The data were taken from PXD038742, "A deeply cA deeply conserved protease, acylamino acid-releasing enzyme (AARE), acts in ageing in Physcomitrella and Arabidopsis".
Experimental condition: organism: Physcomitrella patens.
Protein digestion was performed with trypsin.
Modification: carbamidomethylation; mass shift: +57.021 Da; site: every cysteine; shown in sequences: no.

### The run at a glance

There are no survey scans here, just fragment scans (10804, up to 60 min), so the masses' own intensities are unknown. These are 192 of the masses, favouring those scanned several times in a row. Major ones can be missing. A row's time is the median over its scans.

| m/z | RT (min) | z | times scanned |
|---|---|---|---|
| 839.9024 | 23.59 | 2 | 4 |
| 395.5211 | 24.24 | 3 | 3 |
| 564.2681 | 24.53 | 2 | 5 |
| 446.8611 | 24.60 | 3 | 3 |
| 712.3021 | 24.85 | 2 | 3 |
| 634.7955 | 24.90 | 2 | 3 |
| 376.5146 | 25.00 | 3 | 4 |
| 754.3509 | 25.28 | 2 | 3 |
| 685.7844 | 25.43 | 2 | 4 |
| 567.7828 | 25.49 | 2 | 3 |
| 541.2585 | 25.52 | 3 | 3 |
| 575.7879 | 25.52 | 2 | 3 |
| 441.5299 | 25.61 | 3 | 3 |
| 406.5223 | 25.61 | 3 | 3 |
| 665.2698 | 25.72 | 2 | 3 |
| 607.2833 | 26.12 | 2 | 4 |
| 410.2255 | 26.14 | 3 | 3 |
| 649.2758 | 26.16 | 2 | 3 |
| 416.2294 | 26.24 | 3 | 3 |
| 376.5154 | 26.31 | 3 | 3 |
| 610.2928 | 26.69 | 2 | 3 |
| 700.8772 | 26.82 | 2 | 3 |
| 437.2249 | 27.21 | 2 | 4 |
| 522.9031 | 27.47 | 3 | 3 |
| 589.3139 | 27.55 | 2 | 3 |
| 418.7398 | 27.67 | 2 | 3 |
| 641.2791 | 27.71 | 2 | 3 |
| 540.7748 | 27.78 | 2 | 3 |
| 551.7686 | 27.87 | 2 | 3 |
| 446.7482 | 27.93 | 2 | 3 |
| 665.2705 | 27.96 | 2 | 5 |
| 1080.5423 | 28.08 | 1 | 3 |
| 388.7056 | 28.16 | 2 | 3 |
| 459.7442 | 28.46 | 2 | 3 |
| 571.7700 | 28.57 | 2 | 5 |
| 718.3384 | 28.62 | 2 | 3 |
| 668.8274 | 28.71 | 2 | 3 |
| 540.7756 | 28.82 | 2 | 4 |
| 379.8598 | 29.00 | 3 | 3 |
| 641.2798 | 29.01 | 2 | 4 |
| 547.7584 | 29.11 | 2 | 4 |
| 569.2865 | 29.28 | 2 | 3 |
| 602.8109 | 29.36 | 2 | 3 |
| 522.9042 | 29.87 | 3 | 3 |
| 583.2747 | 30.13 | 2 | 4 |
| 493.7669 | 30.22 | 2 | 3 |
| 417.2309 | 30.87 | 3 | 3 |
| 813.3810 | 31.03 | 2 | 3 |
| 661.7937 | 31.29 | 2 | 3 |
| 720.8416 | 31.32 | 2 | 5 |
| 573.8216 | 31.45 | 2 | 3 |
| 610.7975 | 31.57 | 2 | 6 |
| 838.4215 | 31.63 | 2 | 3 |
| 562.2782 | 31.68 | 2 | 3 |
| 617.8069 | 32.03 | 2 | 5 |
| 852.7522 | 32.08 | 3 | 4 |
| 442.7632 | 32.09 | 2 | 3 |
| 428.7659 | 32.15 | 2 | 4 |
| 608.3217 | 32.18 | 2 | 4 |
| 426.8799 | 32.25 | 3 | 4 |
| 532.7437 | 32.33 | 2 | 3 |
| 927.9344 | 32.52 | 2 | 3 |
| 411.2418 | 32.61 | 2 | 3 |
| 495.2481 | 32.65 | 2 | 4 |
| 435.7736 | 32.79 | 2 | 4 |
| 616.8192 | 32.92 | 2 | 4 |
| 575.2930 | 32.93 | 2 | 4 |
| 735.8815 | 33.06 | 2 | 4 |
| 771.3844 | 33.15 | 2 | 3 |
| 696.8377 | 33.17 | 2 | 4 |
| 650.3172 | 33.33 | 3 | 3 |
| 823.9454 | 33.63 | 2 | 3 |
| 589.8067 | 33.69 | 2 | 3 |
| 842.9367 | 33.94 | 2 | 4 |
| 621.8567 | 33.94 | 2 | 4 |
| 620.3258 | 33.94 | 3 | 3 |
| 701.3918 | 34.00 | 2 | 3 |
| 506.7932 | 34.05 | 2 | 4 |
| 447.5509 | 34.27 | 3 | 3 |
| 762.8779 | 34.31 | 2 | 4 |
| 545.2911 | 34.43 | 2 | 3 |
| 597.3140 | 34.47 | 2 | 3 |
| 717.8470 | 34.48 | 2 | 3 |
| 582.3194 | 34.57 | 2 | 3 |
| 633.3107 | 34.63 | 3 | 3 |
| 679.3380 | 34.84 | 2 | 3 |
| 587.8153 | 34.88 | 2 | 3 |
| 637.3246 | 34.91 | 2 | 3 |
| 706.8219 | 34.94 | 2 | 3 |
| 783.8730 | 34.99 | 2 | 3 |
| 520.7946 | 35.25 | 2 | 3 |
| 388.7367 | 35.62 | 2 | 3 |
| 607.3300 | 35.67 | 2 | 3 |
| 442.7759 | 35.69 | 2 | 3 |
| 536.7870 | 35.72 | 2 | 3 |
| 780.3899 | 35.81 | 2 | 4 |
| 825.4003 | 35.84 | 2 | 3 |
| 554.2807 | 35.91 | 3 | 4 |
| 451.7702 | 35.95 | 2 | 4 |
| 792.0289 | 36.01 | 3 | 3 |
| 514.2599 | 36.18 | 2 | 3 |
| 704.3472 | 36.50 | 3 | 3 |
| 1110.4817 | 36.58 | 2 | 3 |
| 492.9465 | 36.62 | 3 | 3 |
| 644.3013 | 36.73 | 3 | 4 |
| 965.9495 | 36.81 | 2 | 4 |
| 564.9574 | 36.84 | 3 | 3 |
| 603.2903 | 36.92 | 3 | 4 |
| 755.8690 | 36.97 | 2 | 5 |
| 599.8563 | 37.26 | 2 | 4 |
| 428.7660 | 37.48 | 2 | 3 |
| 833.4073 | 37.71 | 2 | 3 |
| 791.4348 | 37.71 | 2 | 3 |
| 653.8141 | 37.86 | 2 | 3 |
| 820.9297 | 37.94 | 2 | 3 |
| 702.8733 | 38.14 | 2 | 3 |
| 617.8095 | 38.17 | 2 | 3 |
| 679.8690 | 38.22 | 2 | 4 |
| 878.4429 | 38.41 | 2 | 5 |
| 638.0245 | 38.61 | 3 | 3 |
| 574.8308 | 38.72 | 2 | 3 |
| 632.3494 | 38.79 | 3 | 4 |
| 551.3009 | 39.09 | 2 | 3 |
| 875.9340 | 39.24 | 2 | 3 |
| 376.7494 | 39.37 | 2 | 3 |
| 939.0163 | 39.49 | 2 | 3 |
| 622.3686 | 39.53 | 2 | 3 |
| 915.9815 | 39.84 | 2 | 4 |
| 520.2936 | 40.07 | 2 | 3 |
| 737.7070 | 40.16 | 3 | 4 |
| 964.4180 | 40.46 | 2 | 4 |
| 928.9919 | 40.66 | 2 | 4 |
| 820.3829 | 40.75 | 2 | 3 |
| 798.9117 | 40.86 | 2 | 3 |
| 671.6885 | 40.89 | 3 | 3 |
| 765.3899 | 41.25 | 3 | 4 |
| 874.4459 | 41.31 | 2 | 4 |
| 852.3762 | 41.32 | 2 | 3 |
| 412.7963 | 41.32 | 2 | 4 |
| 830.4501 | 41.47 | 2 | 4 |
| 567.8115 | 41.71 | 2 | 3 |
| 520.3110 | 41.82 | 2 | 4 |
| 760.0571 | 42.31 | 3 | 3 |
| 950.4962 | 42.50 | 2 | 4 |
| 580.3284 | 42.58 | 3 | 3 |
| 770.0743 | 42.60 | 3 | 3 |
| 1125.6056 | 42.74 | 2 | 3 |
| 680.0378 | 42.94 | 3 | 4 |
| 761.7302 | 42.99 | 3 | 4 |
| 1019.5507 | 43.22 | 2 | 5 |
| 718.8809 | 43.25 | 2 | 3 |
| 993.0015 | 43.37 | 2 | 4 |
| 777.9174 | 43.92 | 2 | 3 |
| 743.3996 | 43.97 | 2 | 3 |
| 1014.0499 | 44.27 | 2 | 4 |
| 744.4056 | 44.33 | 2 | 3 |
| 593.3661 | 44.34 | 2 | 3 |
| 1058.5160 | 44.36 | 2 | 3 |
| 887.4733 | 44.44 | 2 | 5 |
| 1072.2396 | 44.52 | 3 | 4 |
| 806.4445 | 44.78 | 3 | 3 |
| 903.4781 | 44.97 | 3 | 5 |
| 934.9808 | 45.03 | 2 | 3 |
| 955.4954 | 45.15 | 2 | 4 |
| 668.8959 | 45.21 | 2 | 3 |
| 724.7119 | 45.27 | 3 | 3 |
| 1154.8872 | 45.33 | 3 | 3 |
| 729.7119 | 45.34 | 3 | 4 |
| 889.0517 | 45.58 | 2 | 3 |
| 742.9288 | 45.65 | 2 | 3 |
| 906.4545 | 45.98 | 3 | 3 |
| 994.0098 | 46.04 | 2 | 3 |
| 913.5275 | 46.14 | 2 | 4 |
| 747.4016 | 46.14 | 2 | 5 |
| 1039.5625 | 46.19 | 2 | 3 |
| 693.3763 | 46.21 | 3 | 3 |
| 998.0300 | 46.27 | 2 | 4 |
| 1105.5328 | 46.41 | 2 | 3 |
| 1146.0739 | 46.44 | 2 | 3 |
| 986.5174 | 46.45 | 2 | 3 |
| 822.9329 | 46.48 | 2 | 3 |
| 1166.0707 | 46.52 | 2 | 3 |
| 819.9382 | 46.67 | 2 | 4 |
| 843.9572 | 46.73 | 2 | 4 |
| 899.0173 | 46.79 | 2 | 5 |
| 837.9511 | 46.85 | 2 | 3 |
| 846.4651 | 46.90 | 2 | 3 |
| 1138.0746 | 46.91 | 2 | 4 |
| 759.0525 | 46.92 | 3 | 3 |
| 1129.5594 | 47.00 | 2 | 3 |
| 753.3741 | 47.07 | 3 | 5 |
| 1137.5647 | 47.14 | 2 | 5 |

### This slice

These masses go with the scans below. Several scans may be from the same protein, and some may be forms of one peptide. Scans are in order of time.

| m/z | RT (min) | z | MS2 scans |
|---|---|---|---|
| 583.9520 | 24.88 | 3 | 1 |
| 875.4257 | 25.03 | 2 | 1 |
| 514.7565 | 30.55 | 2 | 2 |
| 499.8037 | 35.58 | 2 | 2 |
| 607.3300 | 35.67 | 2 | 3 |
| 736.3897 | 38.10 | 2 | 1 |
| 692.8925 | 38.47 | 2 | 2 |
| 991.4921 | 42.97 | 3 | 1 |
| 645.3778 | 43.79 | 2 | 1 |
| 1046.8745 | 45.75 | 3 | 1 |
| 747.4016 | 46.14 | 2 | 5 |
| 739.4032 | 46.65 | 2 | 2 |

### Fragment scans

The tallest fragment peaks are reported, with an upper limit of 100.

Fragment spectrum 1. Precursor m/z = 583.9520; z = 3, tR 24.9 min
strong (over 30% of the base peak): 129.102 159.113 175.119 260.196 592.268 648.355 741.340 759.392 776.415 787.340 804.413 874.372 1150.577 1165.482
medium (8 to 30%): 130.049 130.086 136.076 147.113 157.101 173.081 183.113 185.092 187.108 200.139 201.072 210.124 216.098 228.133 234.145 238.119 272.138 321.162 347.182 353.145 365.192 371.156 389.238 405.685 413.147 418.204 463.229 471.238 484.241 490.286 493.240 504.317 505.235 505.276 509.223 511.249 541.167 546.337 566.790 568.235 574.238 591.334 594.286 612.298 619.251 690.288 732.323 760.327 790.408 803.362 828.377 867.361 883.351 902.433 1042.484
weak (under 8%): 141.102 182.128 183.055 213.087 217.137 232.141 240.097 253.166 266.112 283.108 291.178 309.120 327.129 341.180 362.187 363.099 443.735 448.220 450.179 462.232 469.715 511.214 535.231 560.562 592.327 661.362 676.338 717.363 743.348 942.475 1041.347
What it could be:
#1 EAAKETESQQGTTELK: 90%
Protein: YbaK/aminoacyl-tRNA synthetase-associated domain-containing protein (LOC112295266, A0A2K1J209, Physcomitrium patens)
Peak identities:
147.113 y1
260.196 y2
389.238 y3
490.286 y4
591.334 y5
648.355 y6
776.415 y7
129.102 y1-H2O
130.086 y1-NH3
759.392 y7-NH3
443.735 y8-H2O++
511.249 b5-H2O
612.298 b6-H2O
741.340 b7-H2O
828.377 b8-H2O

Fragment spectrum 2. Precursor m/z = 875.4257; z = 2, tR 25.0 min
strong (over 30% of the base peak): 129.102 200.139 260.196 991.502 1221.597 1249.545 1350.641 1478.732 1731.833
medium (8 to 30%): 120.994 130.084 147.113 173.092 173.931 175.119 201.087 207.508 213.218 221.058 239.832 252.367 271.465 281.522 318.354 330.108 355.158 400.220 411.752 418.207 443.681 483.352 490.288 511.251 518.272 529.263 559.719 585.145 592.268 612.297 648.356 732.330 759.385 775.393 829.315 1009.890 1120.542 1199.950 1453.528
Same neutral mass as scan 1, at another charge and at about the same time. The peaks in common include scan 1's y1, y2, y4 and y6.
What it could be:
#1 EAAKETESQQGTTELK: 99%
Protein: YbaK/aminoacyl-tRNA synthetase-associated domain-containing protein (LOC112295266, A0A2K1J209, Physcomitrium patens)
Peak identities:
147.113 y1
260.196 y2
490.288 y4
648.356 y6
991.502 y9
1120.542 y10
1221.597 y11
1350.641 y12
1478.732 y13
775.393 y14++
201.087 b2
400.220 b4
529.263 b5
129.102 y1-H2O
130.084 y1-NH3
759.385 y7-NH3
511.251 b5-H2O
612.297 b6-H2O
173.092 a2
200.139 AK internal

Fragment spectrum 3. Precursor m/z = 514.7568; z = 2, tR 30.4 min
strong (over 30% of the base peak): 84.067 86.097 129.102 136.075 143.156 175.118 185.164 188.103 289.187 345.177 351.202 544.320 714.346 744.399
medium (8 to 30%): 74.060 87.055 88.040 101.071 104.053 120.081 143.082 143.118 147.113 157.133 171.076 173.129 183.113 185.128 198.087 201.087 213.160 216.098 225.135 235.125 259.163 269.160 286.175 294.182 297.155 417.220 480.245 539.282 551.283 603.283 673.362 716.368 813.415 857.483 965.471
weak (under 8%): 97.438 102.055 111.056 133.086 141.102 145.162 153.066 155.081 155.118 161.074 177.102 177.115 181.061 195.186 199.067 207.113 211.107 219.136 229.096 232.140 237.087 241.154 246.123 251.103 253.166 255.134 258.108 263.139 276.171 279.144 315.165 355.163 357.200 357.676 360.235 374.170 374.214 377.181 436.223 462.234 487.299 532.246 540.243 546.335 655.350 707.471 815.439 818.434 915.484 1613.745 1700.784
What it could be:
#1 NTVYAEGFK: 99%
Protein: YbaK/aminoacyl-tRNA synthetase-associated domain-containing protein (LOC112295266, A0A2K1J209, Physcomitrium patens)
Peak identities:
147.113 y1
294.182 y2
351.202 y3
480.245 y4
551.283 y5
714.346 y6
357.676 y6++
813.415 y7
216.098 b2
315.165 b3
129.102 y1-H2O
276.171 y2-H2O
462.234 y4-H2O
198.087 b2-H2O
297.155 b3-H2O
87.055 a1
188.103 a2
258.108 AEG internal
74.060 imm T
102.055 imm E
120.081 imm F
136.075 imm Y
Probably co-isolated: VIVLADQNR (2+, m/z 514.30): y1 175.118, b2 213.160, y3 417.220, y4 532.246, y5 603.283, y6 716.368, y7 815.439

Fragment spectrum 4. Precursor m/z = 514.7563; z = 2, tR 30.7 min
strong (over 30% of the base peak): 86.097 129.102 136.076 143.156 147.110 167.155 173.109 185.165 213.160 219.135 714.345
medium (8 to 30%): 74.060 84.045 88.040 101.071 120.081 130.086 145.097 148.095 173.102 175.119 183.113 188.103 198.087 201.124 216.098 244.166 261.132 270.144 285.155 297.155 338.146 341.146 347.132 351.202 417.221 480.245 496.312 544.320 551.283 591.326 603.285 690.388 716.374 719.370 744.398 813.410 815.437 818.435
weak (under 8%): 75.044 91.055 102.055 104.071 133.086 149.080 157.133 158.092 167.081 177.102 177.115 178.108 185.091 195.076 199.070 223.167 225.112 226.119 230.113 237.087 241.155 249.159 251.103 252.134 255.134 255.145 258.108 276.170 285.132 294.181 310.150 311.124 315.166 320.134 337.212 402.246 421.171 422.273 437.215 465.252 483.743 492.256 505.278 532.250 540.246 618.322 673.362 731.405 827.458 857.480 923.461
Same precursor as scan 3 and at about the same time. Recurring here: that scan's b3, y1, y2, y3, y4, y5, y6 and y7.
What it could be:
#1 NTVYAEGFK: 99%
Protein: YbaK/aminoacyl-tRNA synthetase-associated domain-containing protein (LOC112295266, A0A2K1J209, Physcomitrium patens)
Peak identities:
147.110 y1
294.181 y2
351.202 y3
480.245 y4
551.283 y5
714.345 y6
813.410 y7
216.098 b2
315.166 b3
129.102 y1-H2O
130.086 y1-NH3
276.170 y2-H2O
198.087 b2-H2O
199.070 b2-NH3
297.155 b3-H2O
188.103 a2
258.108 AEG internal
421.171 YAEG internal
74.060 imm T
84.045 imm E-H2O
102.055 imm E
120.081 imm F
136.076 imm Y
Probably co-isolated: VIVLADQNR (2+, m/z 514.30): y1 175.119, b2 213.160, y3 417.221, y4 532.250, y5 603.285, y7 815.437

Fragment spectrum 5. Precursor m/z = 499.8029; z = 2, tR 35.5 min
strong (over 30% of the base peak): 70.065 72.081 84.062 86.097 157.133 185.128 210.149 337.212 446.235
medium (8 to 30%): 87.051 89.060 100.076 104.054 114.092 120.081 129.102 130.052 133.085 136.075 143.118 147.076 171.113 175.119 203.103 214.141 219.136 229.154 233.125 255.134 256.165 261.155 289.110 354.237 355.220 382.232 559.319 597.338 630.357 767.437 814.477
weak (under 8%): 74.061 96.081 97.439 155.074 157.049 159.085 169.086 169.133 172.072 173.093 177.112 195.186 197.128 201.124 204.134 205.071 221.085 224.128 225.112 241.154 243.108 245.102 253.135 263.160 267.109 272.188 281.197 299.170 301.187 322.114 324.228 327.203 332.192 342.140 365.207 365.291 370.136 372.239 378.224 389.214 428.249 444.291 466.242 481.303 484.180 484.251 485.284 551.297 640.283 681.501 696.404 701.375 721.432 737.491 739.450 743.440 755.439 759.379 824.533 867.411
What it could be:
#1 AIALALGGAGGK: 99%
Protein: 3-oxoacyl-[acyl-carrier-protein] reductase (LOC112295544, A0A2K1J1R5, Physcomitrium patens)
Peak identities:
204.134 y2
261.155 y3
332.192 y4
389.214 y5
446.235 y6
559.319 y7
630.357 y8
743.440 y9
814.477 y10
185.128 b2
256.165 b3
129.102 y1-H2O
157.133 a2
243.108 GGAG internal
299.170 ALGG internal
86.097 imm L/I
Probably co-isolated: SGNGANVEAVLEHAK (3+, m/z 499.26): y4 484.251, y5 597.338, y6 696.404, y7 767.437

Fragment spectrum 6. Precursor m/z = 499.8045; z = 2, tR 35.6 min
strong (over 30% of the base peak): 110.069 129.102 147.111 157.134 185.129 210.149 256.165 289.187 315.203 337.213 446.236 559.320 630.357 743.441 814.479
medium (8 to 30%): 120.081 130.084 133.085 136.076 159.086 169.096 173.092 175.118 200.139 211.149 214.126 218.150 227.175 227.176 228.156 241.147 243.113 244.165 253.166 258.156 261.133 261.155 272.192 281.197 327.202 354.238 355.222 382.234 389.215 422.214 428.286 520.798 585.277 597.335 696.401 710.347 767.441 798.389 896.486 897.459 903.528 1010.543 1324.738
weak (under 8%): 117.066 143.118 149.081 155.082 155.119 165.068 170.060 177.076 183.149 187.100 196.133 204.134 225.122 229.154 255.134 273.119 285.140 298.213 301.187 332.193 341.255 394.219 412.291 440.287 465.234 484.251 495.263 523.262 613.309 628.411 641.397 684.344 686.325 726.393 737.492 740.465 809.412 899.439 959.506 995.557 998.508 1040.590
The same precursor as scan 5 and at about the same time. Recurring here: that scan's y3, y4, y5, y6, y7, y8, y9 and y10.
What it could be:
#1 AIALALGGAGGK: 99%
Protein: 3-oxoacyl-[acyl-carrier-protein] reductase (LOC112295544, A0A2K1J1R5, Physcomitrium patens)
Peak identities:
147.111 y1
204.134 y2
261.155 y3
332.193 y4
389.215 y5
446.236 y6
559.320 y7
630.357 y8
743.441 y9
814.479 y10
185.129 b2
256.165 b3
440.287 b5
129.102 y1-H2O
130.084 y1-NH3
157.134 a2
412.291 a5
298.213 IAL internal
Probably co-isolated: SGNGANVEAVLEHAK (3+, m/z 499.26): y2 218.150, y4 484.251, y5 597.335, y6 696.401, y7 767.441, y8 896.486, y9 995.557

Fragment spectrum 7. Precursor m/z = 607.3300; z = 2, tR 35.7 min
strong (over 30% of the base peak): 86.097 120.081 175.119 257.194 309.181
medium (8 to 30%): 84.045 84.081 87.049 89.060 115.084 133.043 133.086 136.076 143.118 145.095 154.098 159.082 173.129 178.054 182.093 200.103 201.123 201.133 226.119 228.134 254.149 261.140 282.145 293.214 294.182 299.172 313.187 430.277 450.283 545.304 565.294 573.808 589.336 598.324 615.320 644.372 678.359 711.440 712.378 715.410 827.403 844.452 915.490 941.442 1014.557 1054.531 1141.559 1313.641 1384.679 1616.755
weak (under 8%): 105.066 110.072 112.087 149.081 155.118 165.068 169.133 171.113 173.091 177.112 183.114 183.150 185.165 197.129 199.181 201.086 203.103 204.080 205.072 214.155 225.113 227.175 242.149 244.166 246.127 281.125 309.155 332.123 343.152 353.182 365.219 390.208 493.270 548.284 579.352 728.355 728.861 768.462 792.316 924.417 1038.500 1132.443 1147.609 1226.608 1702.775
What it could be:
#1 QAVAEAVDAAIR: 99%
Protein: YbaK/aminoacyl-tRNA synthetase-associated domain-containing protein (LOC112295266, A0A2K1J209, Physcomitrium patens)
Peak identities:
175.119 y1
430.277 y4
545.304 y5
644.372 y6
715.410 y7
844.452 y8
915.490 y9
1014.557 y10
200.103 b2
299.172 b3
182.093 b2-H2O
282.145 b3-NH3
353.182 b4-NH3
598.324 prec-H2O++
242.149 AVA internal
84.045 imm E-H2O
86.097 imm L/I
112.087 imm R-NH3
Probably co-isolated: ASLNDFDRFK (2+, m/z 606.80): y2 294.182, y3 450.283, y5 712.378, y6 827.403, y7 941.442, y8 1054.531, y9 1141.559

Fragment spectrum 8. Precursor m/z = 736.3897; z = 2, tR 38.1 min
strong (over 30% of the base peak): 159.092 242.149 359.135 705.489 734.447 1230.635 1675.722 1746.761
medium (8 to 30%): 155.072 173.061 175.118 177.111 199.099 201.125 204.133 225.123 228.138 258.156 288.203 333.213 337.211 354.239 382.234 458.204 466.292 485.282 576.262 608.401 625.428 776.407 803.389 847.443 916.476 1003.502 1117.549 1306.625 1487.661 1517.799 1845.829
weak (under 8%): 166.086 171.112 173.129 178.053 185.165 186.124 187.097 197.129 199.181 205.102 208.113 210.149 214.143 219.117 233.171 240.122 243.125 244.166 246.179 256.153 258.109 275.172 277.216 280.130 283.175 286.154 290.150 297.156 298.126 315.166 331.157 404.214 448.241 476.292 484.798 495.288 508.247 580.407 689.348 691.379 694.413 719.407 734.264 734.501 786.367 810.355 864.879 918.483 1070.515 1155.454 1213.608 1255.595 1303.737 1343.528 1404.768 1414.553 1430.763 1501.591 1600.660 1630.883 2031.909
What it could be:
#1 LQLNSINLGDEGAK: 98%
Protein: Uncharacterized protein (LOC112291694, A0A2K1JJ57, Physcomitrium patens)
Peak identities:
275.172 y3
404.214 y4
576.262 y6
689.348 y7
803.389 y8
916.476 y9
1003.502 y10
1117.549 y11
1230.635 y12
242.149 b2
201.125 y2-NH3
786.367 y8-NH3
1213.608 y12-NH3
225.123 b2-NH3

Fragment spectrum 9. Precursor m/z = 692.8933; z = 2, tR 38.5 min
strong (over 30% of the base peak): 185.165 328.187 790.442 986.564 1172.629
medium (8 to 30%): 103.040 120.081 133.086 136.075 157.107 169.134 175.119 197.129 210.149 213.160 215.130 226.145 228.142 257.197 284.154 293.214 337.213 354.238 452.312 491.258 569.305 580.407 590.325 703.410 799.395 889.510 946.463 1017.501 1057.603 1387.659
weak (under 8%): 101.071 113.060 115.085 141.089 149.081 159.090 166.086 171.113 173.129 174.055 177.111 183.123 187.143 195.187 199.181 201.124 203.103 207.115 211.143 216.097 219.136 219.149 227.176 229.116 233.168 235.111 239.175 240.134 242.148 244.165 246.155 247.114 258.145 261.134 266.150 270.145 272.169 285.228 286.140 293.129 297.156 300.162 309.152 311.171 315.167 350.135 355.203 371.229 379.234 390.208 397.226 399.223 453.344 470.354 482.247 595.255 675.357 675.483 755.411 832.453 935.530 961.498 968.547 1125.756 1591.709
What it could be:
#1 LVDAPVSIVTGASR: 99%
Protein: 3-oxoacyl-[acyl-carrier-protein] reductase (LOC112295544, A0A2K1J1R5, Physcomitrium patens)
Peak identities:
175.119 y1
390.208 y4
491.258 y5
590.325 y6
703.410 y7
790.442 y8
889.510 y9
986.564 y10
1057.603 y11
1172.629 y12
213.160 b2
328.187 b3
399.223 b4
157.107 y1-H2O
968.547 y10-H2O
185.165 a2
371.229 a4
169.134 PV-CO internal
173.129 SI-CO internal
197.129 PV internal
201.124 SI internal
216.097 GAS internal
240.134 VTG-H2O internal
258.145 VTG internal
286.140 VDA internal

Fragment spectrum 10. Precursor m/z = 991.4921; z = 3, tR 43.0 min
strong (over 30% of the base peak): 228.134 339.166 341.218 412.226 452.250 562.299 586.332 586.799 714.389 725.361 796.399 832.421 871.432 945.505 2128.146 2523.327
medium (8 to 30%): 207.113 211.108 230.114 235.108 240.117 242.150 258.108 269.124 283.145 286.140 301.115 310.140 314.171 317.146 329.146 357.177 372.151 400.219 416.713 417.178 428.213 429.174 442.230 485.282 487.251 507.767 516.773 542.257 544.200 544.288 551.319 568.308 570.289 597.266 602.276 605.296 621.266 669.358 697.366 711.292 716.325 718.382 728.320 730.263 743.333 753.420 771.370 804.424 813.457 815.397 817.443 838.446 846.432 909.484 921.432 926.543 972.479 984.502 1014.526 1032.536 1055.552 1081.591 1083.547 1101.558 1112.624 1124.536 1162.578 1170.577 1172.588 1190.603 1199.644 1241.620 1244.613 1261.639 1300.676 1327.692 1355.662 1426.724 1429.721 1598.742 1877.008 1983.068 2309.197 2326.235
What it could be: not identified

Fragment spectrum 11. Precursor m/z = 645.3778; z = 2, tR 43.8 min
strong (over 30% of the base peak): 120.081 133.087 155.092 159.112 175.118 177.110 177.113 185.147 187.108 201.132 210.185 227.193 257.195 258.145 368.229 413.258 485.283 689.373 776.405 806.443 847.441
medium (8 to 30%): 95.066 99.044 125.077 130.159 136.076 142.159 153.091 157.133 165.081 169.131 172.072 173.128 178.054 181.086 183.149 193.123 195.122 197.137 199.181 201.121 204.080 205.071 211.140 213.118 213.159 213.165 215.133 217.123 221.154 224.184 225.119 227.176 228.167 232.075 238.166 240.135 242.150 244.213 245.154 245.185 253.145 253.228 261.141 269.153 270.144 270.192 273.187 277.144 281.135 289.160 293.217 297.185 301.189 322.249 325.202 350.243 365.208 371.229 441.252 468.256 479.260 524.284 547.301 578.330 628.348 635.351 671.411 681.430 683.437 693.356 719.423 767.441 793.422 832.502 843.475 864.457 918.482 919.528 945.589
What it could be:
#1 SVALLLDVGFQK: 99%
Protein: YbaK/aminoacyl-tRNA synthetase-associated domain-containing protein (LOC112295266, A0A2K1J209, Physcomitrium patens)
Peak identities:
479.260 y4
578.330 y5
693.356 y6
806.443 y7
919.528 y8
187.108 b2
258.145 b3
371.229 b4
240.135 b3-H2O
159.112 a2
120.081 imm F

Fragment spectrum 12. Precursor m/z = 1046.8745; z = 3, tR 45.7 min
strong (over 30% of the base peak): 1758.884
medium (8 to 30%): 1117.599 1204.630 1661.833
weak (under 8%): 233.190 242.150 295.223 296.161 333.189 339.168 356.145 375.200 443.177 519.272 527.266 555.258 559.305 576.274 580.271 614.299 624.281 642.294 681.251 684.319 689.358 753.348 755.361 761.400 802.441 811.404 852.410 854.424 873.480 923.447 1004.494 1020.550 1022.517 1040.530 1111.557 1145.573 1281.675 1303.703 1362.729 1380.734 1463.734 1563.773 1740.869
What it could be:
#1 VAPEESLQSVLQVPPTCVSPFALINESAR: 99%
Protein: YbaK/aminoacyl-tRNA synthetase-associated domain-containing protein (LOC112295266, A0A2K1J209, Physcomitrium patens)
Peak identities:
333.189 y3
576.274 y5
689.358 y6
802.441 y7
873.480 y8
1020.550 y9
1117.599 y10
559.305 y10++
1204.630 y11
1303.703 y12
1463.734 y13
1661.833 y15
1758.884 y16
854.424 b8
1040.530 b10
1281.675 b12
1380.734 b13
1740.869 y16-H2O
923.447 b9-H2O
1022.517 b10-H2O
1362.729 b13-H2O
242.150 LQ internal
296.161 PPT internal
356.145 PEE internal
443.177 PEES internal
555.258 PPTCV internal
642.294 PPTCVS internal
684.319 PEESLQ internal

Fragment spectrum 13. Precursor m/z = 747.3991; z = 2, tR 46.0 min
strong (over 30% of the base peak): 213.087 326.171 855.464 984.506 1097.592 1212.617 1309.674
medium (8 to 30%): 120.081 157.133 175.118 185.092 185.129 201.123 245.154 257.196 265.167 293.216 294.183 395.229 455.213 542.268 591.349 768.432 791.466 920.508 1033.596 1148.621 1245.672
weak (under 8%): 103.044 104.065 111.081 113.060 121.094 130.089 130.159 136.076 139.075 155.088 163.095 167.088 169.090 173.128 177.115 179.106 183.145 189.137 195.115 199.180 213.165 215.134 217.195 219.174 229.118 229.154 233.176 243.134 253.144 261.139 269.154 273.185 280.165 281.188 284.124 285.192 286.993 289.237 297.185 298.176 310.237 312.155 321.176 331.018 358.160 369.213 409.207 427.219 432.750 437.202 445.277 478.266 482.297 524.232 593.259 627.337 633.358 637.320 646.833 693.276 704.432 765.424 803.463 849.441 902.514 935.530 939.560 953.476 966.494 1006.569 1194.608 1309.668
What it could be:
#1 LAPDLESLLM(+15.99)TFK: 99%
Protein: YbaK/aminoacyl-tRNA synthetase-associated domain-containing protein (LOC112295266, A0A2K1J209, Physcomitrium patens)
Peak identities:
294.183 y2
395.229 y3
542.268 y4
768.432 y6
855.464 y7
984.506 y8
1097.592 y9
1212.617 y10
1309.668 y11
185.129 b2
130.089 y1-NH3
478.266 y4-CH4SO
591.349 y5-CH4SO
704.432 y6-CH4SO
791.466 y7-CH4SO
920.508 y8-CH4SO
966.494 y8-H2O
1033.596 y9-CH4SO
1148.621 y10-CH4SO
1194.608 y10-H2O
1245.672 y11-CH4SO
157.133 a2
284.124 APD internal
326.171 PDL internal
358.160 DLE internal
455.213 PDLE internal
120.081 imm F

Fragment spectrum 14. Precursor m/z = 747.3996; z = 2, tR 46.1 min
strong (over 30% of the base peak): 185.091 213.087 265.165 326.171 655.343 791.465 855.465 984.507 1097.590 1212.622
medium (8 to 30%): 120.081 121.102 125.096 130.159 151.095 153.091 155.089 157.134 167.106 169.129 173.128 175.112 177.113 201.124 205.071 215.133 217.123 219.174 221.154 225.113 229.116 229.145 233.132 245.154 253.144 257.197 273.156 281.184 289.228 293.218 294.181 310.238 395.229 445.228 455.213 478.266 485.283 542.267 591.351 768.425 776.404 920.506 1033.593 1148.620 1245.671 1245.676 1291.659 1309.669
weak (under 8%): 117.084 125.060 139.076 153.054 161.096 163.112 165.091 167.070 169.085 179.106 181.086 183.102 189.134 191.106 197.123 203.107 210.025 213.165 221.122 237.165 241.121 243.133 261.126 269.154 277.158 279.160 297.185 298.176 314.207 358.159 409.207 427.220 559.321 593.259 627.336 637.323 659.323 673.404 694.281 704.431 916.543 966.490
Same precursor as scan 13 and at about the same time. Recurring here: that scan's y3, y4, y6, y7, y8, y9, y10 and y11.
What it could be:
#1 LAPDLESLLM(+15.99)TFK: 99%
Protein: YbaK/aminoacyl-tRNA synthetase-associated domain-containing protein (LOC112295266, A0A2K1J209, Physcomitrium patens)
Peak identities:
294.181 y2
395.229 y3
542.267 y4
655.343 y5
768.425 y6
855.465 y7
984.507 y8
1097.590 y9
1212.622 y10
1309.669 y11
277.158 y2-NH3
478.266 y4-CH4SO
591.351 y5-CH4SO
704.431 y6-CH4SO
791.465 y7-CH4SO
920.506 y8-CH4SO
966.490 y8-H2O
1033.593 y9-CH4SO
1148.620 y10-CH4SO
1245.671 y11-CH4SO
1291.659 y11-H2O
157.134 a2
314.207 SLL internal
326.171 PDL internal
358.159 DLE internal
455.213 PDLE internal
120.081 imm F

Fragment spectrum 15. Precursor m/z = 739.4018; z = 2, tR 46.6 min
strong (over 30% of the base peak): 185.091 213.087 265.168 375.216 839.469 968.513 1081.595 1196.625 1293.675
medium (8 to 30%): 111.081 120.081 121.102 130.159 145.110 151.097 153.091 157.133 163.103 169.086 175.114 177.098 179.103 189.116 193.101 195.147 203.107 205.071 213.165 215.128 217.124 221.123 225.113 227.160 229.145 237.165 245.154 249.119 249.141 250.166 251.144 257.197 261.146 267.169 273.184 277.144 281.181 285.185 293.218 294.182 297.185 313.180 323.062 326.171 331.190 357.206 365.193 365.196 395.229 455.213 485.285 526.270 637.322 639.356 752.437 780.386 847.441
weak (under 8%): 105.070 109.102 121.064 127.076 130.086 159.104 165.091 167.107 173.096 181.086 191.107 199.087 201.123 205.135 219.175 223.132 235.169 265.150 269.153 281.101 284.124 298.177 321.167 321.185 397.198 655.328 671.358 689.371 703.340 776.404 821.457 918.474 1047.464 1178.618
Compared with scan 13, the neutral mass is about 15.99 Da lighter. Shared peaks include scan 13's y2 and y3. Moved by the same mass: that scan's y4 to 526.270, y6 to 752.437, y7 to 839.469, y8 to 968.513, y9 to 1081.595.
What it could be:
#1 LAPDLESLLMTFK: 99%
Protein: YbaK/aminoacyl-tRNA synthetase-associated domain-containing protein (LOC112295266, A0A2K1J209, Physcomitrium patens)
Peak identities:
294.182 y2
395.229 y3
526.270 y4
639.356 y5
752.437 y6
839.469 y7
968.513 y8
1081.595 y9
1196.625 y10
1293.675 y11
130.086 y1-NH3
821.457 y7-H2O
1178.618 y10-H2O
157.133 a2
284.124 APD internal
326.171 PDL internal
455.213 PDLE internal
655.328 PDLESL internal
120.081 imm F

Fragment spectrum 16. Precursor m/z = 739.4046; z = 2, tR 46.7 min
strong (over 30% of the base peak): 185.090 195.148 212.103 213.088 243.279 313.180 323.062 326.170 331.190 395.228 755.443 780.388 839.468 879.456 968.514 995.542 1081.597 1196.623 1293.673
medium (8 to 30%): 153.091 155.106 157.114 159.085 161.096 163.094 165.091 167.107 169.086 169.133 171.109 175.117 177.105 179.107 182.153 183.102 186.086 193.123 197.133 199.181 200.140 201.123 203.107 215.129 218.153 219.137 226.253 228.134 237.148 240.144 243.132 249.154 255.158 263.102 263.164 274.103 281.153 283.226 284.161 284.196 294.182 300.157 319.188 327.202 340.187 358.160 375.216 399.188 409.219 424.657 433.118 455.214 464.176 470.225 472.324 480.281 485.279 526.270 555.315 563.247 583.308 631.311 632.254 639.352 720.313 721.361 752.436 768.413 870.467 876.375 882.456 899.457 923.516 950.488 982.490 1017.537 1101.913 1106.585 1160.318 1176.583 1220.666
The same precursor as scan 15 and at about the same time. Recurring here: that scan's y4, y5, y6, y7, y8, y9, y10 and y11.
What it could be:
#1 LAPDLESLLMTFK: 99%
Protein: YbaK/aminoacyl-tRNA synthetase-associated domain-containing protein (LOC112295266, A0A2K1J209, Physcomitrium patens)
Peak identities:
294.182 y2
395.228 y3
526.270 y4
639.352 y5
752.436 y6
839.468 y7
968.514 y8
1081.597 y9
1196.623 y10
1293.673 y11
326.170 PDL internal
358.160 DLE internal
455.214 PDLE internal

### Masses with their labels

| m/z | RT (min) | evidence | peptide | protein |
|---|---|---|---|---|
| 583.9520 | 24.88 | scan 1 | EAAKETESQQGTTELK | YbaK/aminoacyl-tRNA synthetase-associated domain-containing protein (A0A2K1J209) |
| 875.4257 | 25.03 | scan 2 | EAAKETESQQGTTELK | YbaK/aminoacyl-tRNA synthetase-associated domain-containing protein (A0A2K1J209) |
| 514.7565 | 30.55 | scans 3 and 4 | NTVYAEGFK | YbaK/aminoacyl-tRNA synthetase-associated domain-containing protein (A0A2K1J209) |
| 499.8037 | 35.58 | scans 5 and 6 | AIALALGGAGGK | 3-oxoacyl-[acyl-carrier-protein] reductase (A0A2K1J1R5) |
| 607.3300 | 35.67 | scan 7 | QAVAEAVDAAIR | YbaK/aminoacyl-tRNA synthetase-associated domain-containing protein (A0A2K1J209) |
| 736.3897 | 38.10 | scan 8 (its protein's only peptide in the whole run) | LQLNSINLGDEGAK | Uncharacterized protein (A0A2K1JJ57) (rests on one peptide) |
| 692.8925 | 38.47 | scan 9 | LVDAPVSIVTGASR | 3-oxoacyl-[acyl-carrier-protein] reductase (A0A2K1J1R5) |
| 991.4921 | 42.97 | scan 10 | unknown | - |
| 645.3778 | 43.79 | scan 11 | SVALLLDVGFQK | YbaK/aminoacyl-tRNA synthetase-associated domain-containing protein (A0A2K1J209) |
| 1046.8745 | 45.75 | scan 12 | VAPEESLQSVLQVPPTCVSPFALINESAR | YbaK/aminoacyl-tRNA synthetase-associated domain-containing protein (A0A2K1J209) |
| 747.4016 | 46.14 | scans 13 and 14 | LAPDLESLLM(+15.99)TFK | YbaK/aminoacyl-tRNA synthetase-associated domain-containing protein (A0A2K1J209) |
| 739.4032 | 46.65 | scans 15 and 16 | LAPDLESLLMTFK | YbaK/aminoacyl-tRNA synthetase-associated domain-containing protein (A0A2K1J209) |

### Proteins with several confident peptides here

- Scans 1, 2, 3, 4, 7, 11, 12, 13, 14, 15 and 16: 6 peptides of YbaK/aminoacyl-tRNA synthetase-associated domain-containing protein (LOC112295266, A0A2K1J209, Physcomitrium patens). These scans cover residues 90-130, 189-204, 268-279 and 282-303 of its 315 residues.
- Scans 5, 6 and 9: 2 peptides of 3-oxoacyl-[acyl-carrier-protein] reductase (LOC112295544, A0A2K1J1R5, Physcomitrium patens). These scans cover residues 84-97 and 102-113 of its 330 residues.